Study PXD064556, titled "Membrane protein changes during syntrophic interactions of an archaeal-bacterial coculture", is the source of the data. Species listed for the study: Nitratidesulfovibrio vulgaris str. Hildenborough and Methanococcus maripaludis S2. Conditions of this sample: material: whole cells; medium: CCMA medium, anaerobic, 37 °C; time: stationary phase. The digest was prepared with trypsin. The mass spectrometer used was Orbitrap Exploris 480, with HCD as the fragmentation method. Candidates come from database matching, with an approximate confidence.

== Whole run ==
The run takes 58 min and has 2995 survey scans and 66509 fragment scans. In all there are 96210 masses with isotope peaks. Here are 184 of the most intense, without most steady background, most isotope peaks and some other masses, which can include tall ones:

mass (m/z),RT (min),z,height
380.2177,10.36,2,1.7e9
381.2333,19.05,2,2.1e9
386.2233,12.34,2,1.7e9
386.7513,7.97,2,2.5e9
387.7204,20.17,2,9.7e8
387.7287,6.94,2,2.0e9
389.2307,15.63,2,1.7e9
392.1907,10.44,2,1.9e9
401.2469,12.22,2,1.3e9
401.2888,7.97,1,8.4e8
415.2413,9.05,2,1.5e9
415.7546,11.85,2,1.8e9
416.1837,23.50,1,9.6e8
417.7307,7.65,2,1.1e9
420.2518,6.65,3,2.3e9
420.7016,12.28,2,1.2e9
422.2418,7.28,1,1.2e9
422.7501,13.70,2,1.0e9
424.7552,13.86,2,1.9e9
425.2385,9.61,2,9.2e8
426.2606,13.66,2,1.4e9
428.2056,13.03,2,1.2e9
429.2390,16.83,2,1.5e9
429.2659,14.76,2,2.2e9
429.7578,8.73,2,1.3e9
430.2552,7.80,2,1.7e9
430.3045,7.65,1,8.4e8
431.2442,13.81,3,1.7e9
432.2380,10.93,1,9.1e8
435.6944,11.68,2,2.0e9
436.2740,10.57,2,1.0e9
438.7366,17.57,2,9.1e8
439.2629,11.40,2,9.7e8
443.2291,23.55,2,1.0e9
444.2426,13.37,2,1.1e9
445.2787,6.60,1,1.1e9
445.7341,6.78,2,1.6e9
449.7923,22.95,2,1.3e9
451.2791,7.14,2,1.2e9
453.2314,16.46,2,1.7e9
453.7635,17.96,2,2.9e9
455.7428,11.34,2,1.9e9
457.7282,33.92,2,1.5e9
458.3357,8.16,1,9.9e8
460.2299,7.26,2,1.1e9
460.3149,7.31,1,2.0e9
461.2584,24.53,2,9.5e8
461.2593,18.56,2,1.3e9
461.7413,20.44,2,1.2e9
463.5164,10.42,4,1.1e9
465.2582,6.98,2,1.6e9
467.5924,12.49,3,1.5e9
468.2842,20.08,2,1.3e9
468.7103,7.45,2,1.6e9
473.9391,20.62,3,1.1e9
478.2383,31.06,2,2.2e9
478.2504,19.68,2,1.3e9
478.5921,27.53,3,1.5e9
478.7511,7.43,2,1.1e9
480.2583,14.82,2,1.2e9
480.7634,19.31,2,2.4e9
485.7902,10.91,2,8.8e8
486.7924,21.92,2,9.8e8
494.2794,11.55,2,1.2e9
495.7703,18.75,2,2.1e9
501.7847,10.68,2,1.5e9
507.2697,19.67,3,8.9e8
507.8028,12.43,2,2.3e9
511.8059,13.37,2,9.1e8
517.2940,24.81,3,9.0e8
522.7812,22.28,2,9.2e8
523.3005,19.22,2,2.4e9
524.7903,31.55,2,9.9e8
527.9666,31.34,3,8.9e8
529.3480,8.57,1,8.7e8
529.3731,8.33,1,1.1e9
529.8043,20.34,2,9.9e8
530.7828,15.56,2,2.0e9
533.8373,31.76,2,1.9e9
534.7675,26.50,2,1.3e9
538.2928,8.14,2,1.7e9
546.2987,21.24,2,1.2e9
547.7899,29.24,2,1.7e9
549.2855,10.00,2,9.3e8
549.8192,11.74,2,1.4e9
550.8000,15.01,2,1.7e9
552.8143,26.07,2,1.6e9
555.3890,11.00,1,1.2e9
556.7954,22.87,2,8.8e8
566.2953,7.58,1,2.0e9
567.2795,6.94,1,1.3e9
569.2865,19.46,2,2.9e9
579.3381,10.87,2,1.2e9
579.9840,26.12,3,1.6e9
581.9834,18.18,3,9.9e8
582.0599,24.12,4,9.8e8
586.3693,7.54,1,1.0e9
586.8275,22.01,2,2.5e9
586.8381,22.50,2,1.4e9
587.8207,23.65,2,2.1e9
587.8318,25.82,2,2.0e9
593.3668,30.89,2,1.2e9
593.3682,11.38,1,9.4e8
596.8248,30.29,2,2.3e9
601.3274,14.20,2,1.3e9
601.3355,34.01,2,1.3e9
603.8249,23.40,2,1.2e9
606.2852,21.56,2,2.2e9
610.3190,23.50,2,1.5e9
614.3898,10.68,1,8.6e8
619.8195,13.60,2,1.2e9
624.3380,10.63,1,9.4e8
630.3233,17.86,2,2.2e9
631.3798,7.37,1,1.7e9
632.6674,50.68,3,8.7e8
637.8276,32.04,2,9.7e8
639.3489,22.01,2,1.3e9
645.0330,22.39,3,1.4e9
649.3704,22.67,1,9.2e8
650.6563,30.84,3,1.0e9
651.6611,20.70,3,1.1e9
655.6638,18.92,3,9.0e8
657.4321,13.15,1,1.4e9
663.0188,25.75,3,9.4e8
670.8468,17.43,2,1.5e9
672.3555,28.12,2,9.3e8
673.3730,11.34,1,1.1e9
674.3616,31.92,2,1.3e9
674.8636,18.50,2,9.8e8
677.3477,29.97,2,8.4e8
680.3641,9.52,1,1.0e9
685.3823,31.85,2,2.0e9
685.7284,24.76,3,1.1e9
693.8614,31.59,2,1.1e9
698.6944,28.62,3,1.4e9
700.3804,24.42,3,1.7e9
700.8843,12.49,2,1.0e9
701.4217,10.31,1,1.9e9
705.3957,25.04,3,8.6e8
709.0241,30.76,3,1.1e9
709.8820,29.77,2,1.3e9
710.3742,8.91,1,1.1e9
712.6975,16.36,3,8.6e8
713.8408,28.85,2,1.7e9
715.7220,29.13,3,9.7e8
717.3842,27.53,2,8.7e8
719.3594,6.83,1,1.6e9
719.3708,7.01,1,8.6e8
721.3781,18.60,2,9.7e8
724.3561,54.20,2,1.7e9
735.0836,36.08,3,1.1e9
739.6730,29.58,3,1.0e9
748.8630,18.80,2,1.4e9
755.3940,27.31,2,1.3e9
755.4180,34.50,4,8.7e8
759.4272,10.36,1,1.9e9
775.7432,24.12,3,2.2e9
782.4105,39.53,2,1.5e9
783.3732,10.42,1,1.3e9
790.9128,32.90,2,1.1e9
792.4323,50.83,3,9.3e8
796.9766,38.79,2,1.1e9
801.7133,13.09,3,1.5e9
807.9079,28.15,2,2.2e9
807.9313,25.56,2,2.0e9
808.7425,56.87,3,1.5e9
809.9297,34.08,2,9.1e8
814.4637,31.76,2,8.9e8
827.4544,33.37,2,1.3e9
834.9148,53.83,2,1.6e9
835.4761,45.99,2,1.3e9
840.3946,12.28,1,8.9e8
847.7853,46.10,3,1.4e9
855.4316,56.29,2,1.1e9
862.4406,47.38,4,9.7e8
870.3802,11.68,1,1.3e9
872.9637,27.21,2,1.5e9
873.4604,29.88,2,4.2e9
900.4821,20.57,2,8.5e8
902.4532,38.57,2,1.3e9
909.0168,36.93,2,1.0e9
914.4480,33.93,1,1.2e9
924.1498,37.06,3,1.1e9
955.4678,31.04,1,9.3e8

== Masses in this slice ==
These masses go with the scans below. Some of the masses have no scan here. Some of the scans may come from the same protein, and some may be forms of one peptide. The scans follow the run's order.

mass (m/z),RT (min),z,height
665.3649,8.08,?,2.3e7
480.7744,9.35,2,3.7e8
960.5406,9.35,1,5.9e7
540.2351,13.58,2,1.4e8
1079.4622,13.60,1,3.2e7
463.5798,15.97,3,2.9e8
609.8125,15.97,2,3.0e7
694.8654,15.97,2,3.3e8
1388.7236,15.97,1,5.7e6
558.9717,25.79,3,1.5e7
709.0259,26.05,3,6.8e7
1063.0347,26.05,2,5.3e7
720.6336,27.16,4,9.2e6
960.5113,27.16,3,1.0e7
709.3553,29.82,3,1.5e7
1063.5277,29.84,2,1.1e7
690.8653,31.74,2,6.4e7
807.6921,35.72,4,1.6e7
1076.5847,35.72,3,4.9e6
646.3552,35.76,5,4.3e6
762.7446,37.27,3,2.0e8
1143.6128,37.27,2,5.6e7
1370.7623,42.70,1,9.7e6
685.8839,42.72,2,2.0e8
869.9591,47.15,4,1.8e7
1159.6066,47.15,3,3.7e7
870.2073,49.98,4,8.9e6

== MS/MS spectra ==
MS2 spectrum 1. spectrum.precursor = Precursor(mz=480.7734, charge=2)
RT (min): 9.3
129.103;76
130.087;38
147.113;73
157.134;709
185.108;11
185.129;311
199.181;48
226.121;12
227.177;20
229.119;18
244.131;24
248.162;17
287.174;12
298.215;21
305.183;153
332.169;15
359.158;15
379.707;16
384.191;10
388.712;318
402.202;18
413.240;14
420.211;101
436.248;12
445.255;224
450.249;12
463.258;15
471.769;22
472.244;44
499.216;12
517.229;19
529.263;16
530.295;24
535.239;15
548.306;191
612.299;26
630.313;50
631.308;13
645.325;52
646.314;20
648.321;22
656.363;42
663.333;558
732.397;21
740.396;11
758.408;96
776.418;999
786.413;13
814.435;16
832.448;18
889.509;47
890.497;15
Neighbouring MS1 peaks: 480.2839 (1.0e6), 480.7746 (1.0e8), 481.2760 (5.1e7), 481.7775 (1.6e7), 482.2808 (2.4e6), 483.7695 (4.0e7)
Peak assignments: y1-H2O at 129.103, y1-NH3 at 130.087, y1 at 147.113, a2 at 157.134, b2 at 185.129, internal LL-CO at 199.181, internal LL at 227.177, internal LD at 229.119, internal DK at 244.131, y2 at 248.162, y3-H2O at 287.174, b3 at 298.215, y3 at 305.183, y6 2+ at 332.169, internal DKD at 359.158, y7-H2O 2+ at 379.707, y7 2+ at 388.712, y4-H2O at 402.202, b4 at 413.240, y4 at 420.211, y8-H2O 2+ at 436.248, y8 2+ at 445.255, p-H2O 2+ at 471.769, internal LDKD at 472.244, y5-H2O at 530.295, y5 at 548.306, y6-H2O at 645.325, b6 at 656.363, y6 at 663.333, y7-H2O at 758.408, y7 at 776.418, b8 at 814.435, y8 at 889.509
Match: ALLDKDGTK [0.99]

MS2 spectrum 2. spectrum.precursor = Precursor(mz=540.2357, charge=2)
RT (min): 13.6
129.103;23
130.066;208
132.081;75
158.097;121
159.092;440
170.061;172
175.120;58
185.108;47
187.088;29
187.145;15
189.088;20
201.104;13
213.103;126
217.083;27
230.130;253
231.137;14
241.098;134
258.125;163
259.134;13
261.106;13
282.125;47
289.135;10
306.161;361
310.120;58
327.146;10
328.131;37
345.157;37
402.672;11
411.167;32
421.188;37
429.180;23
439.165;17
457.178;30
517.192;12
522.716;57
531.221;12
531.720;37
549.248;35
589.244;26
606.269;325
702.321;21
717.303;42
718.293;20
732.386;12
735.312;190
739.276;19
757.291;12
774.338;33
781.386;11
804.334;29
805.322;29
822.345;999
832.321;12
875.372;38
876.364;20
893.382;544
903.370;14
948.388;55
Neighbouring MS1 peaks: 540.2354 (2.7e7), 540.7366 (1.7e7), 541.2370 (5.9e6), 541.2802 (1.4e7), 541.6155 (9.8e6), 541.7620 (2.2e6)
Peak assignments: immonium W at 159.092, y1 at 175.120, internal SE-CO at 189.088, internal SE at 217.083, a2 at 230.130, b2 at 258.125, y2-NH3 at 289.135, y2 at 306.161, b3-H2O at 327.146, b3 at 345.157, y7-H2O 2+ at 402.672, y3 at 421.188, b5 at 531.221, p-NH3 2+ at 531.720, y4 at 549.248, y5-NH3 at 589.244, y5 at 606.269, y6-H2O at 717.303, y6-NH3 at 718.293, y6 at 735.312, y7-H2O at 804.334, y7-NH3 at 805.322, y7 at 822.345, y8-H2O at 875.372, y8 at 893.382
Match: WASEGQDMR [0.99]

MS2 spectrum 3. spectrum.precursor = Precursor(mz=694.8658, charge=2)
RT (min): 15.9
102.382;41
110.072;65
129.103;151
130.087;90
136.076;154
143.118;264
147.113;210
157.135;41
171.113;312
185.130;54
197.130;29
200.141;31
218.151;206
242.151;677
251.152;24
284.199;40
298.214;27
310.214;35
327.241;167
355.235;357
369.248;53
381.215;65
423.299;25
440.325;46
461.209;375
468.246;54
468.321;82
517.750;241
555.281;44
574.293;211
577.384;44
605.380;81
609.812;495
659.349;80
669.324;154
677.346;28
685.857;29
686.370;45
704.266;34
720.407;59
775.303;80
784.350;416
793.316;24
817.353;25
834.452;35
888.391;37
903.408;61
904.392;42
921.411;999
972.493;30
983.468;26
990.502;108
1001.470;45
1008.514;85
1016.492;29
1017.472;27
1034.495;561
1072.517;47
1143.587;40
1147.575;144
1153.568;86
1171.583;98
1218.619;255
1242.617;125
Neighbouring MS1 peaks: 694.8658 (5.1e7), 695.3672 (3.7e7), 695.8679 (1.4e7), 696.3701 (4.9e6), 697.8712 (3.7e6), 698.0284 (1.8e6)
Peak assignments: immonium H at 110.072, y1-H2O at 129.103, y1-NH3 at 130.087, immonium Y at 136.076, a2 at 143.118, y1 at 147.113, internal AL-CO at 157.135, b2 at 171.113, internal AL at 185.130, y2-H2O at 200.141, y2 at 218.151, b3 at 242.151, internal LH at 251.152, internal VAL at 284.199, internal ALL at 298.214, a4 at 327.241, b4 at 355.235, y3 at 381.215, a5 at 440.325, y8 2+ at 461.209, y4 at 468.246, b5 at 468.321, y9 2+ at 517.750, y5 at 555.281, y10 2+ at 574.293, a6 at 577.384, b6 at 605.380, y11 2+ at 609.812, y12 2+ at 659.349, y6 at 669.324, p-H2O 2+ at 685.857, b7 at 720.407, y7 at 784.350, b8 at 834.452, y8-NH3 at 904.392, y8 at 921.411, b10-H2O at 990.502, b10 at 1008.514, y9-H2O at 1016.492, y9-NH3 at 1017.472, y9 at 1034.495, a11 at 1143.587, y10 at 1147.575, b11-H2O at 1153.568, b11 at 1171.583, y11 at 1218.619, b12 at 1242.617
Match: AVALLHDNSSYAK [0.99]

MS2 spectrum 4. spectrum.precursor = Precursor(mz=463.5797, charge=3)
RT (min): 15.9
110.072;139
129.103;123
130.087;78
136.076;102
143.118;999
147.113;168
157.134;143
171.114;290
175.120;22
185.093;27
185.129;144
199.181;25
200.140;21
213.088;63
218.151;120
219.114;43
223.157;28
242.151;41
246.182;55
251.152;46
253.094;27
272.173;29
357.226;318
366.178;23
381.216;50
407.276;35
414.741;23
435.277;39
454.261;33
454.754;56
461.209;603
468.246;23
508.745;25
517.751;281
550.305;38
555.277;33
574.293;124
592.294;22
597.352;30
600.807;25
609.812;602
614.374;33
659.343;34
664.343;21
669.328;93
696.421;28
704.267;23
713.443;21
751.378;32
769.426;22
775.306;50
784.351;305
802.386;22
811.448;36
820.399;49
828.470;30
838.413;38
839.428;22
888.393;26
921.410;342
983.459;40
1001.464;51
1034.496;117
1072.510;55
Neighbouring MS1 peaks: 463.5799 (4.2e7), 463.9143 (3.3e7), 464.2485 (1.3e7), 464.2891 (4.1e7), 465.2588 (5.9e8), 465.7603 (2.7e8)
Same neutral mass as scan 3, in a different charge state and at about the same time. Recurring here: scan 3's y7, y8, y8 2+, y9, y9 2+, y10 2+, y11 2+ and y12 2+.
Peak assignments: immonium H at 110.072, y1-H2O at 129.103, y1-NH3 at 130.087, immonium Y at 136.076, a2 at 143.118, y1 at 147.113, internal AL-CO at 157.134, b2 at 171.114, internal AL at 185.129, y2-H2O at 200.140, y2 at 218.151, internal LH-CO at 223.157, b3 at 242.151, internal LH at 251.152, internal HD at 253.094, internal LHD at 366.178, y3 at 381.216, y8 2+ at 461.209, y4 at 468.246, y9-H2O 2+ at 508.745, y9 2+ at 517.751, y5 at 555.277, y10 2+ at 574.293, y11-H2O 2+ at 600.807, y11 2+ at 609.812, y12 2+ at 659.343, y6 at 669.328, y7 at 784.351, y8 at 921.410, y9 at 1034.496
Match: AVALLHDNSSYAK [0.99]

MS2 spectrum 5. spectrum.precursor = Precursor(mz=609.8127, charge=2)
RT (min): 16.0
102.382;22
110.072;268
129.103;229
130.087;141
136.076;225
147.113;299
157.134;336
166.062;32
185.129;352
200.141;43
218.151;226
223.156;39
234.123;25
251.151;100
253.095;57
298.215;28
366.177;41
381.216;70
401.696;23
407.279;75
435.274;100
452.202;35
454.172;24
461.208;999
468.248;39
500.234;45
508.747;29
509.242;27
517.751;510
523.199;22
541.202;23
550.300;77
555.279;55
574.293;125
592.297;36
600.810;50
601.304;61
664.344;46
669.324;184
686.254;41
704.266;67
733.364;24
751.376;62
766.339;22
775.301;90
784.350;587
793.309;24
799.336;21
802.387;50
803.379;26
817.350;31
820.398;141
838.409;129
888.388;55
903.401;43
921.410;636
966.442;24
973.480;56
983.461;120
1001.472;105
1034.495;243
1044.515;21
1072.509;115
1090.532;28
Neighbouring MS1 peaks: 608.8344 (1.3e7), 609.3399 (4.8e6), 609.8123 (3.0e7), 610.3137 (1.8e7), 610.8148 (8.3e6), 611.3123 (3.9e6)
Relative to scan 3, this peptide measures about 170.11 Da lighter. The two peak together, so the shorter may have broken off the longer in the ion source. Shared peaks include scan 3's y5, y6, y7, y8, y8 2+, y9, y9 2+ and y10 2+. Moved by the same mass: that scan's b4 to 185.129 (b2 here), b5 to 298.215 (b3 here), b6 to 435.274 (b4 here), b7 to 550.300 (b5 here), b8 to 664.344 (b6 here).
Peak assignments: immonium H at 110.072, y1-H2O at 129.103, y1-NH3 at 130.087, immonium Y at 136.076, y1 at 147.113, a2 at 157.134, b2 at 185.129, y2-H2O at 200.141, y2 at 218.151, internal LH-CO at 223.156, internal LH at 251.151, internal HD at 253.095, b3 at 298.215, internal LHD at 366.177, y3 at 381.216, a4 at 407.279, b4 at 435.274, y8-H2O 2+ at 452.202, internal HDNS at 454.172, y8 2+ at 461.208, y4 at 468.248, y9-H2O 2+ at 508.747, y9-NH3 2+ at 509.242, y9 2+ at 517.751, b5 at 550.300, y5 at 555.279, y10 2+ at 574.293, p-H2O 2+ at 600.810, p-NH3 2+ at 601.304, b6 at 664.344, y6 at 669.324, b7-H2O at 733.364, b7 at 751.376, y7-H2O at 766.339, y7 at 784.350, b8-H2O at 820.398, b8 at 838.409, y8-H2O at 903.401, y8 at 921.410, a9 at 973.480, b9-H2O at 983.461, b9 at 1001.472, y9 at 1034.495, a10 at 1044.515, b10 at 1072.509
Match: ALLHDNSSYAK [0.99]

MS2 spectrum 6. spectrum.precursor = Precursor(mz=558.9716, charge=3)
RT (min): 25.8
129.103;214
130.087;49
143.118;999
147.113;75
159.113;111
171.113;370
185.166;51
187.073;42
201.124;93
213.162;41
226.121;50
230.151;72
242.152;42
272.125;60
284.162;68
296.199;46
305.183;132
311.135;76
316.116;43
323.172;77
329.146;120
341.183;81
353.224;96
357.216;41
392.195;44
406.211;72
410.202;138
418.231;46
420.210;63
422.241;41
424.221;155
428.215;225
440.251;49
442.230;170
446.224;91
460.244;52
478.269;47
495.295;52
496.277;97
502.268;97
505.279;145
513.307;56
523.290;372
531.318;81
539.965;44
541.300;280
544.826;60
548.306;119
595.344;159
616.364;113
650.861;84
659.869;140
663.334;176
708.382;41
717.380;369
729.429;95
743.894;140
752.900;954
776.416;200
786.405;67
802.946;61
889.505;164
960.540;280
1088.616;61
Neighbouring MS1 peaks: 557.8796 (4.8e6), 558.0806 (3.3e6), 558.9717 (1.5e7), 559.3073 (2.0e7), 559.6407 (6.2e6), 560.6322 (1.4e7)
Compared with scan 1, this peptide measures about 714.36 Da heavier. The peaks in common include scan 1's y1, y3, y4, y5, y6, y7 and y8.
Peak assignments: y1-H2O at 129.103, y1-NH3 at 130.087, a2 at 143.118, y1 at 147.113, b2 at 171.113, internal AD at 187.073, y2-H2O at 230.151, b3 at 242.152, y3 at 305.183, internal ADE at 316.116, internal LDK at 357.216, y4 at 420.210, y14 3+ at 502.268, y15 3+ at 539.965, y10 2+ at 544.826, y5 at 548.306, y11 2+ at 595.344, y12-H2O 2+ at 650.861, y12 2+ at 659.869, y6 at 663.334, y13-H2O 2+ at 708.382, y13 2+ at 717.380, y14-H2O 2+ at 743.894, y14 2+ at 752.900, y7 at 776.416, b8 at 786.405, y8 at 889.505, y9 at 960.540
Match: GLADETKALLDKDGTK [0.99]

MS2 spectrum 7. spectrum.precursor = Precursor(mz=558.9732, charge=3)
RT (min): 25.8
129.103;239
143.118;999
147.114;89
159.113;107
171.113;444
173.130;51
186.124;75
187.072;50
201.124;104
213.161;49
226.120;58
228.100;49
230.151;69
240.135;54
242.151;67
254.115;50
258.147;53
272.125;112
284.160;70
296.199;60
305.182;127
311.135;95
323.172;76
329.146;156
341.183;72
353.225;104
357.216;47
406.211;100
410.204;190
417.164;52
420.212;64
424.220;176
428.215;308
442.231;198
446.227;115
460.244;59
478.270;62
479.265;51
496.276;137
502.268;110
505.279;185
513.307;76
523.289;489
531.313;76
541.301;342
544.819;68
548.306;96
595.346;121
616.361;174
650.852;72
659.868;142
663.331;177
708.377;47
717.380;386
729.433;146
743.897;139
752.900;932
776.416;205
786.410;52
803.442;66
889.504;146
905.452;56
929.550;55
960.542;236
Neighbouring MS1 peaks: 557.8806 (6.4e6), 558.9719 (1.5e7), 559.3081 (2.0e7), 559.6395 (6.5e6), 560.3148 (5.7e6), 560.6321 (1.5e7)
The same precursor as scan 6 and at about the same time. Recurring here: that scan's y8, y9, y10 2+, y11 2+, y12 2+, y13 2+, y14 2+ and y14 3+.
Peak assignments: y1-H2O at 129.103, a2 at 143.118, y1 at 147.114, b2 at 171.113, internal AD at 187.072, y2-H2O at 230.151, b3 at 242.151, y3 at 305.182, internal LDK at 357.216, internal ADET at 417.164, y4 at 420.212, y14 3+ at 502.268, y10 2+ at 544.819, y5 at 548.306, y11 2+ at 595.346, y12 2+ at 659.868, y6 at 663.331, y13-H2O 2+ at 708.377, y13 2+ at 717.380, y14-H2O 2+ at 743.897, y14 2+ at 752.900, y7 at 776.416, b8 at 786.410, y8 at 889.504, y9 at 960.542
Match: GLADETKALLDKDGTK [0.99]

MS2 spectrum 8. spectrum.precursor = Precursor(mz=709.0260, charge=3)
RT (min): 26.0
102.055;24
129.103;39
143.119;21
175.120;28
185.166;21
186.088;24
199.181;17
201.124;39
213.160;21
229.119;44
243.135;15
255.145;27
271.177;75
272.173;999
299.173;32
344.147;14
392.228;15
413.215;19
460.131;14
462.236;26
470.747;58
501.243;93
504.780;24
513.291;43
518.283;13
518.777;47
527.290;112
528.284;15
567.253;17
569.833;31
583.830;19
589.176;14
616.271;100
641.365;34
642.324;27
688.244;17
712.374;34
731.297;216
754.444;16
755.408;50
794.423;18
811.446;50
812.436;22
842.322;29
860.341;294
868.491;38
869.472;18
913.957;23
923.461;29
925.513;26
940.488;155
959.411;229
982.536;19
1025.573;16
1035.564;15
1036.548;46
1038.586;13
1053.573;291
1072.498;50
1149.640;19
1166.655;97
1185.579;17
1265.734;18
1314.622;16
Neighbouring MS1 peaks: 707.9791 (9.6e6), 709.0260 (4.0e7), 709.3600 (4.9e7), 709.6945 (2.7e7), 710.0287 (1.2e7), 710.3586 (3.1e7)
Peak assignments: immonium E at 102.055, y1 at 175.120, internal IV-CO at 185.166, b3 at 186.088, internal VE-CO at 201.124, internal IV at 213.160, internal VE at 229.119, internal EL at 243.135, y2-NH3 at 255.145, a4 at 271.177, y2 at 272.173, b4 at 299.173, internal VED at 344.147, b5 at 413.215, b10-NH3 2+ at 462.236, b10 2+ at 470.747, y5 at 501.243, b11-H2O 2+ at 518.283, b11-NH3 2+ at 518.777, b11 2+ at 527.290, b7-NH3 at 567.253, b12 2+ at 583.830, y6 at 616.271, b8 at 712.374, y7 at 731.297, b15 2+ at 755.408, b9-NH3 at 794.423, b9 at 811.446, y8 at 860.341, y17 2+ at 913.957, b10-NH3 at 923.461, b10 at 940.488, y9 at 959.411, a11 at 1025.573, b11-H2O at 1035.564, b11-NH3 at 1036.548, b11 at 1053.573, y10 at 1072.498, b12-NH3 at 1149.640, b12 at 1166.655, y11 at 1185.579, b13 at 1265.734, y12 at 1314.622
Match: AGGINGNKVELIVEDDGGDPR [0.99]

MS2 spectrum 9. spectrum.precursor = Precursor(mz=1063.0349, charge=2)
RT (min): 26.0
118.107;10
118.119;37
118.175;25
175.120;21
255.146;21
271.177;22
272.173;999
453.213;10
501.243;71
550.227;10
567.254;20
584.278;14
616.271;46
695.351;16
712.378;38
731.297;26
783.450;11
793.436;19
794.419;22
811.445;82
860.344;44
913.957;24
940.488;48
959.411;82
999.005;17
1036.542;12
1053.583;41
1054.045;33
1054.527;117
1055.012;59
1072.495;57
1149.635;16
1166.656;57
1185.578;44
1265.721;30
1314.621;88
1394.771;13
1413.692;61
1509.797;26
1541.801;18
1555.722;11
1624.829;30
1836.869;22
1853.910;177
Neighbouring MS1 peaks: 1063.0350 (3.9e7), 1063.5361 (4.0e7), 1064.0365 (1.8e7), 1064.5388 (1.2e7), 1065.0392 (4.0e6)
Same neutral mass as scan 8, at another charge and at about the same time. Shared peaks include scan 8's y6, y7, y8, y9, y10, y11, y12 and y17 2+.
Peak assignments: y1 at 175.120, y2-NH3 at 255.146, y2 at 272.173, b6-NH3 at 453.213, y5 at 501.243, b7-NH3 at 567.254, b7 at 584.278, y6 at 616.271, b8-NH3 at 695.351, b8 at 712.378, y7 at 731.297, a9 at 783.450, b9-H2O at 793.436, b9-NH3 at 794.419, b9 at 811.445, y8 at 860.344, y17 2+ at 913.957, b10 at 940.488, y9 at 959.411, y19 2+ at 999.005, b11-NH3 at 1036.542, b11 at 1053.583, p-NH3 2+ at 1054.527, y10 at 1072.495, b12-NH3 at 1149.635, b12 at 1166.656, y11 at 1185.578, b13 at 1265.721, y12 at 1314.621, b14 at 1394.771, y13 at 1413.692, b15 at 1509.797, b16 at 1624.829, b19-NH3 at 1836.869, b19 at 1853.910
Match: AGGINGNKVELIVEDDGGDPR [0.99]

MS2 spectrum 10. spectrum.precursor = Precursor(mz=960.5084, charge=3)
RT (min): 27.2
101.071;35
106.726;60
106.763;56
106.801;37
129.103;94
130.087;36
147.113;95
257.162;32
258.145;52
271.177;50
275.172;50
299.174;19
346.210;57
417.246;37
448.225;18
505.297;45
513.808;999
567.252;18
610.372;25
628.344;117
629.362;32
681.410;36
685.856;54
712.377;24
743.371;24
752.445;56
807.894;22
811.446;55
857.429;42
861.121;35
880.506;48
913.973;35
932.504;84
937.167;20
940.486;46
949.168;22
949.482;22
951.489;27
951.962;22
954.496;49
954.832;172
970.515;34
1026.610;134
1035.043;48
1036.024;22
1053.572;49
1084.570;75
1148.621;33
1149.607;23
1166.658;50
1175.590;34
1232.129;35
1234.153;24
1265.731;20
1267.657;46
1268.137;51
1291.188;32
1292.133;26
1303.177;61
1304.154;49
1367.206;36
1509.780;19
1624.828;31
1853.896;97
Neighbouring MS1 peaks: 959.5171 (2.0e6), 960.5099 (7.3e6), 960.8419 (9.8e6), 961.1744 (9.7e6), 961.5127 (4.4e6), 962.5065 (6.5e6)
Against scan 8, this peptide measures about 754.45 Da heavier. The peaks in common include scan 8's b4, b8, b9, b10, b11, b12 and b13. Shifted by that mass: scan 8's y2 to 1026.610 (y10 here).
Peak assignments: a2 at 101.071, y1-H2O at 129.103, y1-NH3 at 130.087, y1 at 147.113, y2-H2O at 257.162, y2-NH3 at 258.145, a4 at 271.177, y2 at 275.172, b4 at 299.174, y3 at 346.210, y4 at 417.246, y10-NH3 2+ at 505.297, y10 2+ at 513.808, b7-NH3 at 567.252, internal PRTAAL at 610.372, y13 2+ at 628.344, y14 2+ at 685.856, b8 at 712.377, y15 2+ at 743.371, y16 2+ at 807.894, b9 at 811.446, y17 2+ at 857.429, y18 2+ at 913.973, b10 at 940.486, p-H2O 3+ at 954.496, p-NH3 3+ at 954.832, y19 2+ at 970.515, y10 at 1026.610, y20 2+ at 1035.043, b11 at 1053.572, y21 2+ at 1084.570, y22 2+ at 1148.621, b12 at 1166.658, b24 2+ at 1175.590, b25 2+ at 1232.129, y24 2+ at 1234.153, b13 at 1265.731, b26 2+ at 1267.657, b27 2+ at 1303.177, b28 2+ at 1367.206, b16 at 1624.828, b19 at 1853.896
Match: AGGINGNKVELIVEDDGGDPRTAALAAQK [0.99]

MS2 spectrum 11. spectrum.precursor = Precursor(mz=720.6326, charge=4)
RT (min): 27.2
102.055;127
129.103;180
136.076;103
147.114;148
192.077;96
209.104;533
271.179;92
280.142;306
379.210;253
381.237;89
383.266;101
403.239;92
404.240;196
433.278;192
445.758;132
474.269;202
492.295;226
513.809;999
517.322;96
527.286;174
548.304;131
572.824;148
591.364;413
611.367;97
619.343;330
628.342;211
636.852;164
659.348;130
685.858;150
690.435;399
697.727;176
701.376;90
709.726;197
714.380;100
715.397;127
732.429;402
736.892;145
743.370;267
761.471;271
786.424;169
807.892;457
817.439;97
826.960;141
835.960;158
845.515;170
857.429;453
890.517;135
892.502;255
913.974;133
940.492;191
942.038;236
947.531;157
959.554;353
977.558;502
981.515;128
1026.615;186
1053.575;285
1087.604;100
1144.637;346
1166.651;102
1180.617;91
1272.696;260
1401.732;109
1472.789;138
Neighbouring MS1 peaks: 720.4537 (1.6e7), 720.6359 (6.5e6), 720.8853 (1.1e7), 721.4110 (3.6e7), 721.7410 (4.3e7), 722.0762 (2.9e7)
The same neutral mass as scan 10, in a different charge state and at about the same time. Shared peaks include scan 10's y10, y10 2+, y13 2+, y14 2+, y15 2+, y16 2+, y17 2+ and y18 2+.
Peak assignments: immonium E at 102.055, y1-H2O at 129.103, y1 at 147.114, y10 2+ at 513.809, b11 2+ at 527.286, y13-H2O 2+ at 619.343, y13 2+ at 628.342, y14 2+ at 685.858, y15 2+ at 743.370, y16 2+ at 807.892, y17 2+ at 857.429, y18 2+ at 913.974, b10 at 940.492, y10 at 1026.615, b11 at 1053.575, b12 at 1166.651
Match: AGGINGNKVELIVEDDGGDPRTAALAAQK [0.90]
Likely also present: AHAVIVVAEGAGQNLLADTGKK/3 at m/z 721.41, with b2 at 209.104, b3 at 280.142, b4 at 379.210, y4 at 433.278, b5 at 492.295, y5 at 548.304, b6 at 591.364, b7 at 690.435, y7 at 732.429, b8 at 761.471, y8 at 845.515, b9 at 890.517, b10 at 947.531, y9 at 959.554, y11 at 1144.637, y13 at 1272.696, y14 at 1401.732

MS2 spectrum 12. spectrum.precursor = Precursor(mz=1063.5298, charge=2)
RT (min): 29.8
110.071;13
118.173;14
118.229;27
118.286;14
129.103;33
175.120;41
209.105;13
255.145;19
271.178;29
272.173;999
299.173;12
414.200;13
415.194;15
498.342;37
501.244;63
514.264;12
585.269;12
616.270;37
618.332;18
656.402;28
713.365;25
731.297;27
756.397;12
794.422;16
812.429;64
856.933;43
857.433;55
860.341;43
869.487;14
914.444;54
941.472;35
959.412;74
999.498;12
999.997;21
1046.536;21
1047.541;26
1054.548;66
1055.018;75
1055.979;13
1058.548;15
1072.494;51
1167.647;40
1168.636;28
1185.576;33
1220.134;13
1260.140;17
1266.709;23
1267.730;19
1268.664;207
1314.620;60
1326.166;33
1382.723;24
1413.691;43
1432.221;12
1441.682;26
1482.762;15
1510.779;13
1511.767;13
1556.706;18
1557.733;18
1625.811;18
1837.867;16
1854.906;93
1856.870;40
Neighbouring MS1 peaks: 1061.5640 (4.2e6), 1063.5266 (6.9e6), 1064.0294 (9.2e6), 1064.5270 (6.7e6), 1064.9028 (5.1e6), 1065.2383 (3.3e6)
Against scan 8, this peptide measures about 0.99 Da heavier. Shared peaks include scan 8's y5, y6, y7, y8, y9, y10, y11 and y12. Shifted by that mass: scan 8's b5 to 414.200, b8 to 713.365, b9 to 812.429, b10 to 941.472, b11 to 1054.548.
Peak assignments: y1 at 175.120, y2-NH3 at 255.145, a4 at 271.178, y2 at 272.173, b4 at 299.173, b5 at 414.200, internal N[Deamidated]GNK at 415.194, y5 at 501.244, b7 at 585.269, y6 at 616.270, b8 at 713.365, y7 at 731.297, b9-H2O at 794.422, b9 at 812.429, y16 2+ at 856.933, y16 2+ 13C at 857.433, y8 at 860.341, y17 2+ at 914.444, b10 at 941.472, y9 at 959.412, y19 2+ at 999.498, y19 2+ 13C at 999.997, b11 at 1054.548, p-NH3 2+ at 1055.018, y10 at 1072.494, b12 at 1167.647, y11 at 1185.576, b13 at 1266.709, y12 at 1314.620, y13 at 1413.691, b15 at 1510.779, b16 at 1625.811, b19-NH3 at 1837.867
Match: AGGIN[Deamidated]GNKVELIVEDDGGDPR [0.99]

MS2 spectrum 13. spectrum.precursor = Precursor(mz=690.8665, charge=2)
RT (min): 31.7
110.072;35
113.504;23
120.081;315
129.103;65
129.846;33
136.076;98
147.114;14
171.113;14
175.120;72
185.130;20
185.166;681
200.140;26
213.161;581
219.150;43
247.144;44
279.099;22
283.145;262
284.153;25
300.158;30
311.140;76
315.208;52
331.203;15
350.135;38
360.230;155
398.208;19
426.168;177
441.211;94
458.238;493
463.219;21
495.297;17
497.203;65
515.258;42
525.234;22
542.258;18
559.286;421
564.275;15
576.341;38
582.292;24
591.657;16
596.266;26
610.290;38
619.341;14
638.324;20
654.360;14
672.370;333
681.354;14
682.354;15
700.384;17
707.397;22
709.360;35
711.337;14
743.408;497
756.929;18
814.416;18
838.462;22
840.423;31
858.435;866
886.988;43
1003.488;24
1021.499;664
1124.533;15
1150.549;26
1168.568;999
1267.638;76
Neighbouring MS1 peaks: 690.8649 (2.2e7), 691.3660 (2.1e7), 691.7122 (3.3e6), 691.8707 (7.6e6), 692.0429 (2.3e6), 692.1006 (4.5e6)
Peak assignments: immonium F at 120.081, immonium Y at 136.076, y1 at 175.120, internal AL at 185.130, a2 at 185.166, b2 at 213.161, internal VF-CO at 219.150, internal VF at 247.144, internal YD at 279.099, internal FY-CO at 283.145, internal DAL at 300.158, internal FY at 311.140, internal YDA at 350.135, b3 at 360.230, internal FYD at 426.168, y4-NH3 at 441.211, y4 at 458.238, internal YDAL at 463.219, internal FYDA at 497.203, internal VFYD at 525.234, y5-NH3 at 542.258, y5 at 559.286, b5 at 638.324, y6-H2O at 654.360, y6 at 672.370, p-NH3 2+ at 682.354, b6 at 709.360, y7 at 743.408, y8-H2O at 840.423, y8 at 858.435, y9-H2O at 1003.488, y9 at 1021.499, y10-H2O at 1150.549, y10 at 1168.568, y11 at 1267.638
Match: IVFYDALTPGER [0.99]

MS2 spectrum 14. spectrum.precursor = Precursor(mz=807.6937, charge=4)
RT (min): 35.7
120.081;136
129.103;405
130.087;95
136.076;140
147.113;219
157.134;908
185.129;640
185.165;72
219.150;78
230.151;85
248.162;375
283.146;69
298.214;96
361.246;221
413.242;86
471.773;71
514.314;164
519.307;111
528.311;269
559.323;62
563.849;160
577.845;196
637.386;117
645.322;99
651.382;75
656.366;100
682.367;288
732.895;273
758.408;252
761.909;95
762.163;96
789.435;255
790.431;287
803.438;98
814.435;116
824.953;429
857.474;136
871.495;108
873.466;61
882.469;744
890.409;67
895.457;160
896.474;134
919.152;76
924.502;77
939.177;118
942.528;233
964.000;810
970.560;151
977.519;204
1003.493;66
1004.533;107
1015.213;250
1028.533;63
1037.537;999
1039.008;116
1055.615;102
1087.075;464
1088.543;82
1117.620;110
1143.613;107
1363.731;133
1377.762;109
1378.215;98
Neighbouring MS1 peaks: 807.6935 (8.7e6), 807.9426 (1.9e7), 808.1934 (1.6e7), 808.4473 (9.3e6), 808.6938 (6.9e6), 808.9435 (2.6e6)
Compared with scan 1, the neutral mass is about 2267.21 Da heavier. Shared peaks include that scan's b2, b3, b4, b6, b8, y1 and y2.
Peak assignments: immonium F at 120.081, y1-H2O at 129.103, y1-NH3 at 130.087, immonium Y at 136.076, y1 at 147.113, a2 at 157.134, b2 at 185.129, y2-H2O at 230.151, y2 at 248.162, b3 at 298.214, y3 at 361.246, b4 at 413.242, b9 2+ at 471.773, b10-H2O 2+ at 519.307, b10 2+ at 528.311, b11 2+ at 577.845, b12 2+ at 651.382, b6 at 656.366, y12 2+ at 682.367, y13 2+ at 732.895, y14 2+ at 789.435, b14 2+ at 790.431, p-NH3 4+ at 803.438, b8 at 814.435, y15 2+ at 824.953, y16 2+ at 882.469, y24 3+ at 896.474, y8 at 924.502, y25 3+ at 939.177, b9 at 942.528, y17 2+ at 964.000, y26 3+ at 977.519, y27 3+ at 1015.213, y18-H2O 2+ at 1028.533, y18 2+ at 1037.537, b10 at 1055.615, y19 2+ at 1087.075, y20 2+ at 1143.613, y12 at 1363.731
Match: ALLDKDGTKIVFYDALTPGERDYTAILTK [0.99]

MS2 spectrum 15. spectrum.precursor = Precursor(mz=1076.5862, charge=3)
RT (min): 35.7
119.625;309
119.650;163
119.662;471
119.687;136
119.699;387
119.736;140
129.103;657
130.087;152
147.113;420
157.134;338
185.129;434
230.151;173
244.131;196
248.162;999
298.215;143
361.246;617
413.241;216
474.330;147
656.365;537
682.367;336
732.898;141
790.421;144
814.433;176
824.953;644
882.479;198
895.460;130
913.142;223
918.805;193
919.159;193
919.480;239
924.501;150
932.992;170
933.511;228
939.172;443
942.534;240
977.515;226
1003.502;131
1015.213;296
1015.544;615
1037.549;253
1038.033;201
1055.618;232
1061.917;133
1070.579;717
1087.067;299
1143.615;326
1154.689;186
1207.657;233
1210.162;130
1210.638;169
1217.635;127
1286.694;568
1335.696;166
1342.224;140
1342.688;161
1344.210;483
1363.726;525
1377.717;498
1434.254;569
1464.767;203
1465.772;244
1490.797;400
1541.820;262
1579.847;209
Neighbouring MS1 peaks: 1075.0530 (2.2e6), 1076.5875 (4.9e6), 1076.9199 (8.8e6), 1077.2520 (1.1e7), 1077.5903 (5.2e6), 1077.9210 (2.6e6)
Same neutral mass as scan 14, at another charge and at about the same time. Shared peaks include that scan's y8, y12, y12 2+, y15 2+, y19 2+, y20 2+, y26 3+ and y27 3+.
Peak assignments: y1-H2O at 129.103, y1-NH3 at 130.087, y1 at 147.113, a2 at 157.134, b2 at 185.129, y2-H2O at 230.151, internal DK at 244.131, y2 at 248.162, b3 at 298.215, y3 at 361.246, b4 at 413.241, y4 at 474.330, b6 at 656.365, y12 2+ at 682.367, b14 2+ at 790.421, b8 at 814.433, y15 2+ at 824.953, b16 2+ at 882.479, y8 at 924.501, b9 at 942.534, y26 3+ at 977.515, y27 3+ at 1015.213, y27 3+ 13C at 1015.544, b10 at 1055.618, p-H2O 3+ at 1070.579, y19 2+ at 1087.067, y20 2+ at 1143.615, b11 at 1154.689, y21 2+ at 1207.657, y23 2+ at 1286.694, y24-NH3 2+ at 1335.696, y24 2+ at 1344.210, y12 at 1363.726, b25 2+ at 1377.717, b26 2+ at 1434.254, y13 at 1464.767, y26 2+ at 1465.772, b27 2+ at 1490.797, b14 at 1579.847
Match: ALLDKDGTKIVFYDALTPGERDYTAILTK [0.99]

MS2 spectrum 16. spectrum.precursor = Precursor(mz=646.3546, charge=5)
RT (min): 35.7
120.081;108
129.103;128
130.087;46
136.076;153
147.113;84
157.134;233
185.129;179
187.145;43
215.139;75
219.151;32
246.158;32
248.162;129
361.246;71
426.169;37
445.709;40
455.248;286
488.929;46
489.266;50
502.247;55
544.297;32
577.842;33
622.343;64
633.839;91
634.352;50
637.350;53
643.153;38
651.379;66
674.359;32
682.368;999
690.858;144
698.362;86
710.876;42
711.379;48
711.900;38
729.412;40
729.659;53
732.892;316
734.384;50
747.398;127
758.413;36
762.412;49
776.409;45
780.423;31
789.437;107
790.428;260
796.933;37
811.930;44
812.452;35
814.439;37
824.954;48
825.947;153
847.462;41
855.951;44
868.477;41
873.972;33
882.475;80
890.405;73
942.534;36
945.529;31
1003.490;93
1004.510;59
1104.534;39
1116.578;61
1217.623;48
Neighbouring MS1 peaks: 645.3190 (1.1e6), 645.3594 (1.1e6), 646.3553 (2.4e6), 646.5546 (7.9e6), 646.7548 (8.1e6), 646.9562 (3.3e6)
The same neutral mass as scan 15, at another charge and at about the same time. Recurring here: that scan's b8, b9, b14 2+, y1, y2, y3, y12 2+ and y15 2+.
Peak assignments: immonium F at 120.081, y1-H2O at 129.103, y1-NH3 at 130.087, immonium Y at 136.076, y1 at 147.113, a2 at 157.134, b2 at 185.129, internal LT-CO at 187.145, internal LT at 215.139, y2 at 248.162, y3 at 361.246, internal FYD at 426.169, y12 3+ at 455.248, y13 3+ at 488.929, y13 3+ 13C at 489.266, b11 2+ at 577.842, b17 3+ at 622.343, y11 2+ at 633.839, b12 2+ at 651.379, y12 2+ at 682.368, y13 2+ at 732.892, y14-H2O 2+ at 780.423, y14 2+ at 789.437, b14 2+ at 790.428, b8 at 814.439, y15 2+ at 824.954, b15 2+ at 825.947, b16-NH3 2+ at 873.972, b9 at 942.534
Match: ALLDKDGTKIVFYDALTPGERDYTAILTK [0.90]

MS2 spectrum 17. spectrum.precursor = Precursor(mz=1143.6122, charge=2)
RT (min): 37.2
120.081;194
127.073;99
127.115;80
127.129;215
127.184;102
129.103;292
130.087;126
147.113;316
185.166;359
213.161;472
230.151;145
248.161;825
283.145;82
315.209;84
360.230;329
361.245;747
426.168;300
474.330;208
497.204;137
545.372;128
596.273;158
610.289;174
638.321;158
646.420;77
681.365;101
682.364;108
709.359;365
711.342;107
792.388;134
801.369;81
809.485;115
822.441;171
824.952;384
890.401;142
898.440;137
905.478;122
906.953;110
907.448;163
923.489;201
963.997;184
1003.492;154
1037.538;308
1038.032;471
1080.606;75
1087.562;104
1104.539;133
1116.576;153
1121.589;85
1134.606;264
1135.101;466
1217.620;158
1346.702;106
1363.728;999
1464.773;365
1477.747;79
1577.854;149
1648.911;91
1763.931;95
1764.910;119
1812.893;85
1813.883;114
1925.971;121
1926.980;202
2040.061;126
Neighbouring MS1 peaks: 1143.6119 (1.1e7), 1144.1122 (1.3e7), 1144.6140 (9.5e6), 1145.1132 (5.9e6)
Relative to scan 13, the neutral mass is about 905.49 Da heavier. Shared peaks include that scan's b2, b3, b5 and b6. Moved by the same mass: scan 13's y1 to 1080.606 (y9 here), y4 to 1363.728 (y12 here), y5 to 1464.773 (y13 here), y6 to 1577.854 (y14 here), y7 to 1648.911 (y15 here).
Peak assignments: immonium F at 120.081, y1-H2O at 129.103, y1-NH3 at 130.087, y1 at 147.113, a2 at 185.166, b2 at 213.161, y2-H2O at 230.151, y2 at 248.161, b3 at 360.230, y3 at 361.245, internal FYD at 426.168, y4 at 474.330, internal FYDA at 497.204, y5 at 545.372, b5 at 638.321, y6 at 646.420, a6 at 681.365, y12 2+ at 682.364, b6 at 709.359, y7 at 809.485, b7 at 822.441, y15 2+ at 824.952, b16-NH3 2+ at 898.440, b8-H2O at 905.478, b16 2+ at 906.953, b16 2+ 13C at 907.448, b8 at 923.489, y17 2+ at 963.997, y18 2+ at 1037.538, y18 2+ 13C at 1038.032, y9 at 1080.606, p-H2O 2+ at 1134.606, p-NH3 2+ at 1135.101, y12-NH3 at 1346.702, y12 at 1363.728, y13 at 1464.773, b13 at 1477.747, y14 at 1577.854, y15 at 1648.911, y16 at 1763.931, b16 at 1812.893, b16 13C at 1813.883, b17 at 1925.971, y17 at 1926.980
Match: IVFYDALTPGERDYTAILTK [0.99]

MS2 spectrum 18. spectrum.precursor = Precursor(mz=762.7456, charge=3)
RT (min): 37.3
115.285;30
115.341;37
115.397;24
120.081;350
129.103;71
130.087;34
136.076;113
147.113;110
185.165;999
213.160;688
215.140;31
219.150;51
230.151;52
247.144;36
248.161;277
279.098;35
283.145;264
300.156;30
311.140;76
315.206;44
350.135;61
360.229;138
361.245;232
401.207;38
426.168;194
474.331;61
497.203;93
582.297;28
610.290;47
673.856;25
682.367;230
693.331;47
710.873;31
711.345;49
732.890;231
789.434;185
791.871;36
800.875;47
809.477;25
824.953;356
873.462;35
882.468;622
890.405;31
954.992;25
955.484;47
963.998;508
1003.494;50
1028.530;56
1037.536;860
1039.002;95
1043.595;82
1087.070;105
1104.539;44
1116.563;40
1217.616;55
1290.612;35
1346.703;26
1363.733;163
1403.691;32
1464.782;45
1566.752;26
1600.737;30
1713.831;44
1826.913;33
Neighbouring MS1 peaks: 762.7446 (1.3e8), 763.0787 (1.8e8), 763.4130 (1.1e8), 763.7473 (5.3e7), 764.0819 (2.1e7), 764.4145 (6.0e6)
The same neutral mass as scan 17, in a different charge state and at about the same time. Shared peaks include scan 17's y4, y7, y12, y12 2+, y13, y15 2+, y17 2+ and y18 2+.
Peak assignments: immonium F at 120.081, y1-H2O at 129.103, y1-NH3 at 130.087, immonium Y at 136.076, y1 at 147.113, a2 at 185.165, b2 at 213.160, internal LT at 215.140, internal VF-CO at 219.150, y2-H2O at 230.151, internal VF at 247.144, y2 at 248.161, internal YD at 279.098, internal FY-CO at 283.145, internal DAL at 300.156, internal FY at 311.140, internal YDA at 350.135, b3 at 360.229, y3 at 361.245, internal DALT at 401.207, internal FYD at 426.168, y4 at 474.331, internal FYDA at 497.203, y12-NH3 2+ at 673.856, y12 2+ at 682.367, y13 2+ at 732.890, y14 2+ at 789.434, y7 at 809.477, y15 2+ at 824.953, y16-H2O 2+ at 873.462, y16 2+ at 882.468, y17-H2O 2+ at 954.992, y17-NH3 2+ at 955.484, y17 2+ at 963.998, y18-H2O 2+ at 1028.530, y18 2+ at 1037.536, y19 2+ at 1087.070, y12-NH3 at 1346.703, y12 at 1363.733, y13 at 1464.782
Match: IVFYDALTPGERDYTAILTK [0.99]

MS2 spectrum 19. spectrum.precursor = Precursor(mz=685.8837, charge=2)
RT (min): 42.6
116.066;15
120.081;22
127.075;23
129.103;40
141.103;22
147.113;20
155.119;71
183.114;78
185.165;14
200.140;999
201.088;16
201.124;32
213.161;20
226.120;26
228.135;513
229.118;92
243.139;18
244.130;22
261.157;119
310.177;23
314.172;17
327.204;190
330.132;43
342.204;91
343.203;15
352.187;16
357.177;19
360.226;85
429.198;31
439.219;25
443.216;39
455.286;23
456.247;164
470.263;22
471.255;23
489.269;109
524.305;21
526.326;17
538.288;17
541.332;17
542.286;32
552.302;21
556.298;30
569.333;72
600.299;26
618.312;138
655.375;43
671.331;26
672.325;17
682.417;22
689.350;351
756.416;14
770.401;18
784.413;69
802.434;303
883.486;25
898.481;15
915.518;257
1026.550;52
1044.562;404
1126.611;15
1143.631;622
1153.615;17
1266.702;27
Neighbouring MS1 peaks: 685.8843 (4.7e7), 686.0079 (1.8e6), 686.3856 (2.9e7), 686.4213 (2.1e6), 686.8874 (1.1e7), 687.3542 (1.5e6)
Peak assignments: y1-H2O at 129.103, y1 at 147.113, internal IV-CO at 185.165, a2 at 200.140, internal AE at 201.088, internal VE-CO at 201.124, internal IV at 213.161, b2 at 228.135, internal VE at 229.118, y2-NH3 at 244.130, y2 at 261.157, b3-NH3 at 310.177, internal LAE at 314.172, b3 at 327.204, internal AEE at 330.132, internal IVE at 342.204, y3-NH3 at 343.203, y3 at 360.226, internal AEEV at 429.198, b4-NH3 at 439.219, internal LAEE at 443.216, internal IVEL at 455.286, b4 at 456.247, y4-H2O at 471.255, y4 at 489.269, b5-NH3 at 552.302, b5 at 569.333, y5-H2O at 600.299, y5 at 618.312, y6-NH3 at 672.325, b6 at 682.417, y6 at 689.350, y7 at 802.434, y8 at 915.518, y9-H2O at 1026.550, y9 at 1044.562, y10-NH3 at 1126.611, y10 at 1143.631
Match: NIVELLAEEVNK [0.99]

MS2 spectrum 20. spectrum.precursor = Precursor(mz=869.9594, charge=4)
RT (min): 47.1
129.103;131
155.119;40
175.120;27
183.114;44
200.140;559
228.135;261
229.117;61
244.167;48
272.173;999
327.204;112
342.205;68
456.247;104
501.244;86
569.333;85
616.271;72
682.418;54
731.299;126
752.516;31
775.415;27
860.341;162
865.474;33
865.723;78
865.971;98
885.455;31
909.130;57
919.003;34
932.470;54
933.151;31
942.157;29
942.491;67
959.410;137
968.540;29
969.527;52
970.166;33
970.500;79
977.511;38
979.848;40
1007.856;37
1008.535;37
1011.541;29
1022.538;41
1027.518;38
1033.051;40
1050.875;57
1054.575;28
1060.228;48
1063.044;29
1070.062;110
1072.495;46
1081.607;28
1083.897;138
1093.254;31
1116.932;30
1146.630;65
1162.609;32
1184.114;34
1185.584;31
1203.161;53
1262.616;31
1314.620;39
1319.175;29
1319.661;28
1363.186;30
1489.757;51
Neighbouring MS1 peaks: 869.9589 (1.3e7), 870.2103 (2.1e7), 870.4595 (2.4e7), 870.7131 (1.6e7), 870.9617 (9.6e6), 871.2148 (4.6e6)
Compared with scan 8, the neutral mass is about 1351.75 Da heavier. Recurring here: that scan's y5, y6, y7, y8, y9, y10, y11 and y12. Shifted by that mass, divided by the ion's charge: that scan's b11 2+ to 1203.161 (b23 2+ here).
Peak assignments: y1 at 175.120, a2 at 200.140, b2 at 228.135, y2 at 272.173, b3 at 327.204, internal IVE at 342.205, b4 at 456.247, y5 at 501.244, b5 at 569.333, y6 at 616.271, b6 at 682.418, y7 at 731.299, y8 at 860.341, b8-NH3 at 865.474, y27 3+ at 932.470, y9 at 959.410, y28 3+ at 970.166, y18 2+ at 970.500, y29 3+ at 1007.856, b9 at 1011.541, y20 2+ at 1027.518, y30 3+ at 1050.875, y21 2+ at 1063.044, y10 at 1072.495, y31 3+ at 1083.897, y23 2+ at 1184.114, y11 at 1185.584, b23 2+ at 1203.161, y12 at 1314.620
Match: NIVELLAEEVNKAGGINGNKVELIVEDDGGDPR [0.99]

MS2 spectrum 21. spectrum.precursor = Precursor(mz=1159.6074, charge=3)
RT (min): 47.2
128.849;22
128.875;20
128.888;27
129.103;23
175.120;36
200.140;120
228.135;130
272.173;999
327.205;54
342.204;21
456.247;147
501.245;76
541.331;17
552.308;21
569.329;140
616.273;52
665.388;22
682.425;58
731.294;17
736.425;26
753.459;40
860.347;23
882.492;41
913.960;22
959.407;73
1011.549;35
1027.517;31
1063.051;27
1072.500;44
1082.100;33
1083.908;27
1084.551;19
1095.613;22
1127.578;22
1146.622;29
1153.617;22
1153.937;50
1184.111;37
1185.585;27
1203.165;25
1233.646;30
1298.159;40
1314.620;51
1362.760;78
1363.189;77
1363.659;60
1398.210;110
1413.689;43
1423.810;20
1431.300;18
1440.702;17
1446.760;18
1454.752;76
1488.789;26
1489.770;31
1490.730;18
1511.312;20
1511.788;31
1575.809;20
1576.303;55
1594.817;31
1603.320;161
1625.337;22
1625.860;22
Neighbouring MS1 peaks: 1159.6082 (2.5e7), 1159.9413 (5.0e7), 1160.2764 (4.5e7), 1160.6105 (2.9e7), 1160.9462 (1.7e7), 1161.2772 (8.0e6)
Same neutral mass as scan 20, at another charge and at about the same time. The peaks in common include that scan's y8, y9, y10, y11, y12, y20 2+, y21 2+ and y23 2+.
Peak assignments: y1 at 175.120, a2 at 200.140, b2 at 228.135, y2 at 272.173, b3 at 327.205, internal IVE at 342.204, b4 at 456.247, y5 at 501.245, b5-NH3 at 552.308, b5 at 569.329, y6 at 616.273, b6-NH3 at 665.388, b6 at 682.425, y7 at 731.294, b7-NH3 at 736.425, b7 at 753.459, y8 at 860.347, b8 at 882.492, y17 2+ at 913.960, y9 at 959.407, b9 at 1011.549, y20 2+ at 1027.517, y21 2+ at 1063.051, y10 at 1072.500, b21 2+ at 1082.100, b22 2+ at 1146.622, p-H2O 3+ at 1153.617, p-NH3 3+ at 1153.937, y23 2+ at 1184.111, y11 at 1185.585, b23 2+ at 1203.165, y24 2+ at 1233.646, y25 2+ at 1298.159, y12 at 1314.620, y27 2+ at 1398.210, y13 at 1413.689, b13 at 1423.810, b27 2+ at 1431.300, y28 2+ at 1454.752, b28 2+ at 1488.789, y29 2+ at 1511.312, y30 2+ at 1575.809, y30 2+ 13C at 1576.303, b31-NH3 2+ at 1594.817, b31 2+ at 1603.320, y31 2+ at 1625.337
Match: NIVELLAEEVNKAGGINGNKVELIVEDDGGDPR [0.99]

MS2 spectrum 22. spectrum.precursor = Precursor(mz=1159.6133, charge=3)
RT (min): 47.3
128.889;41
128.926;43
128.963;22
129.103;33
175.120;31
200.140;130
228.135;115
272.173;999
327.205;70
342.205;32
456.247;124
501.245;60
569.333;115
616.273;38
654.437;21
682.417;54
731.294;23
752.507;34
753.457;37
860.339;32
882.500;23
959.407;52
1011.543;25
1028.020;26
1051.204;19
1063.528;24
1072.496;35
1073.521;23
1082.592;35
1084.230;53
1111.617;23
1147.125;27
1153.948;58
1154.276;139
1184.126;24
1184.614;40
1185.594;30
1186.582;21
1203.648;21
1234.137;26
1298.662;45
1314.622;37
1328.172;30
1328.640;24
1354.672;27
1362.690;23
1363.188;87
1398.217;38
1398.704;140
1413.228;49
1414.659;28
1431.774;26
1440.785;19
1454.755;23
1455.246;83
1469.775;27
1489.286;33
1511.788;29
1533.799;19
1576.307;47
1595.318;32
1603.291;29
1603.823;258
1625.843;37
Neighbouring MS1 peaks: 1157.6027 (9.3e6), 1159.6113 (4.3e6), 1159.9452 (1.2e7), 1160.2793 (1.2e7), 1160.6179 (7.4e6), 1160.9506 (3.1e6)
Same neutral mass as scan 20, at another charge and at about the same time. Recurring here: scan 20's y5, y6, y7, y8, y9, y10, y11 and y12.
Peak assignments: y1 at 175.120, a2 at 200.140, b2 at 228.135, y2 at 272.173, b3 at 327.205, internal IVE at 342.205, b4 at 456.247, y5 at 501.245, b5 at 569.333, y6 at 616.273, b6 at 682.417, y7 at 731.294, b7 at 753.457, y8 at 860.339, b8 at 882.500, y9 at 959.407, b9 at 1011.543, y10 at 1072.496, y11 at 1185.594, y12 at 1314.622, y26 2+ at 1362.690, y27 2+ at 1398.217, y28 2+ at 1454.755
Match: NIVELLAEEVNKAGGINGNKVELIVEDDGGDPR [0.99]

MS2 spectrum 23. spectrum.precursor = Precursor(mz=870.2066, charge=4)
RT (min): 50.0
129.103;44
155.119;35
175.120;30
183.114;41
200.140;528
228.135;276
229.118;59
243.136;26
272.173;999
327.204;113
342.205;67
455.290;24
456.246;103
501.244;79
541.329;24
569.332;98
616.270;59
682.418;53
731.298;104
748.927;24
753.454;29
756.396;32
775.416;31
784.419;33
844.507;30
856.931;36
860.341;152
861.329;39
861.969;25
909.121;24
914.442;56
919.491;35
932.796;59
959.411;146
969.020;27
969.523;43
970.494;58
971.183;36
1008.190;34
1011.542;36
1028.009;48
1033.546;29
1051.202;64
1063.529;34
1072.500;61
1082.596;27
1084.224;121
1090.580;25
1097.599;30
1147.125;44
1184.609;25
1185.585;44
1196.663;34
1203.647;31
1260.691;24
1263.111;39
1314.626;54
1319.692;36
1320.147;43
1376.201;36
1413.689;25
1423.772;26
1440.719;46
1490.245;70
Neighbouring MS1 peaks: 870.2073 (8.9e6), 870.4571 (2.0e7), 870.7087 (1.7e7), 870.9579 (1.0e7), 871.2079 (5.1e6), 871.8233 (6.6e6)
Relative to scan 22, the neutral mass is about 0.98 Da heavier. Recurring here: that scan's y5, y6, y7, y8, y9, y10, y11 and y12.
Peak assignments: y1 at 175.120, a2 at 200.140, b2 at 228.135, internal VE at 229.118, internal EL at 243.136, y2 at 272.173, b3 at 327.204, internal IVE at 342.205, internal IVEL at 455.290, b4 at 456.246, y5 at 501.244, b5 at 569.332, y6 at 616.270, b6 at 682.418, y7 at 731.298, b7 at 753.454, y16 2+ at 856.931, y8 at 860.341, y26 3+ at 909.121, y17 2+ at 914.442, y27 3+ at 932.796, y9 at 959.411, y28 3+ at 970.494, y29 3+ at 1008.190, b9 at 1011.542, y20 2+ at 1028.009, y30 3+ at 1051.202, y21 2+ at 1063.529, y10 at 1072.500, b21 2+ at 1082.596, y31 3+ at 1084.224, y23 2+ at 1184.609, y11 at 1185.585, b23 2+ at 1203.647, y12 at 1314.626, y13 at 1413.689, b13 at 1423.772
Match: NIVELLAEEVNKAGGIN[Deamidated]GNKVELIVEDDGGDPR [0.95]

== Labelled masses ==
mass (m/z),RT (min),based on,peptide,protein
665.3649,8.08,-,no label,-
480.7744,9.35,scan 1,ALLDKDGTK,"Amino acid ABC transporter, periplasmic-binding protein (Q72E67)"
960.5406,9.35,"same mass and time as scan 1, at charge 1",ALLDKDGTK,"Amino acid ABC transporter, periplasmic-binding protein (Q72E67)"
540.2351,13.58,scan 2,WASEGQDMR,"Amino acid ABC transporter, periplasmic-binding protein (Q72E67)"
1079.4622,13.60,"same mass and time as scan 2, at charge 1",WASEGQDMR,"Amino acid ABC transporter, periplasmic-binding protein (Q72E67)"
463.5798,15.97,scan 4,AVALLHDNSSYAK,"Amino acid ABC transporter, periplasmic-binding protein (Q72E67)"
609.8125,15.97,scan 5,ALLHDNSSYAK,"Amino acid ABC transporter, periplasmic-binding protein (Q72E67)"
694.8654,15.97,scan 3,AVALLHDNSSYAK,"Amino acid ABC transporter, periplasmic-binding protein (Q72E67)"
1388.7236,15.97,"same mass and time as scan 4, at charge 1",AVALLHDNSSYAK,"Amino acid ABC transporter, periplasmic-binding protein (Q72E67)"
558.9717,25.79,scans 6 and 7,GLADETKALLDKDGTK,"Amino acid ABC transporter, periplasmic-binding protein (Q72E67)"
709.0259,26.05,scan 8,AGGINGNKVELIVEDDGGDPR,"Amino acid ABC transporter, periplasmic-binding protein (Q72E67)"
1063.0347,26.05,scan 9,AGGINGNKVELIVEDDGGDPR,"Amino acid ABC transporter, periplasmic-binding protein (Q72E67)"
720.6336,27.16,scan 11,AGGINGNKVELIVEDDGGDPRTAALAAQK,"Amino acid ABC transporter, periplasmic-binding protein (Q72E67)"
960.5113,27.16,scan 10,AGGINGNKVELIVEDDGGDPRTAALAAQK,"Amino acid ABC transporter, periplasmic-binding protein (Q72E67)"
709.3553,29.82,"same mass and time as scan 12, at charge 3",AGGIN[Deamidated]GNKVELIVEDDGGDPR,"Amino acid ABC transporter, periplasmic-binding protein (Q72E67)"
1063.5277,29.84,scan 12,AGGIN[Deamidated]GNKVELIVEDDGGDPR,"Amino acid ABC transporter, periplasmic-binding protein (Q72E67)"
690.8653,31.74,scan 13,IVFYDALTPGER,"Amino acid ABC transporter, periplasmic-binding protein (Q72E67)"
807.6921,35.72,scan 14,ALLDKDGTKIVFYDALTPGERDYTAILTK,"Amino acid ABC transporter, periplasmic-binding protein (Q72E67)"
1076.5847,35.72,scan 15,ALLDKDGTKIVFYDALTPGERDYTAILTK,"Amino acid ABC transporter, periplasmic-binding protein (Q72E67)"
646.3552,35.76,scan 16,ALLDKDGTKIVFYDALTPGERDYTAILTK,"Amino acid ABC transporter, periplasmic-binding protein (Q72E67)"
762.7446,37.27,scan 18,IVFYDALTPGERDYTAILTK,"Amino acid ABC transporter, periplasmic-binding protein (Q72E67)"
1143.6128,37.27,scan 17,IVFYDALTPGERDYTAILTK,"Amino acid ABC transporter, periplasmic-binding protein (Q72E67)"
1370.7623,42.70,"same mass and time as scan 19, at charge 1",NIVELLAEEVNK,"Amino acid ABC transporter, periplasmic-binding protein (Q72E67)"
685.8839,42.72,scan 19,NIVELLAEEVNK,"Amino acid ABC transporter, periplasmic-binding protein (Q72E67)"
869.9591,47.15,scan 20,NIVELLAEEVNKAGGINGNKVELIVEDDGGDPR,"Amino acid ABC transporter, periplasmic-binding protein (Q72E67)"
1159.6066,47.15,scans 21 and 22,NIVELLAEEVNKAGGINGNKVELIVEDDGGDPR,"Amino acid ABC transporter, periplasmic-binding protein (Q72E67)"
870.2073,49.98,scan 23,NIVELLAEEVNKAGGIN[Deamidated]GNKVELIVEDDGGDPR,"Amino acid ABC transporter, periplasmic-binding protein (Q72E67)"

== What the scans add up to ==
- Scans 1, 2, 3, 4, 5, 6, 7, 8, 9, 10, 11, 12, 13, 14, 15, 16, 17, 18, 19, 20, 21, 22 and 23: 12 peptides of Amino acid ABC transporter, periplasmic-binding protein (DVU_0712, Q72E67, Nitratidesulfovibrio vulgaris). These scans cover residues 40-89 and 164-212 of its 376 residues.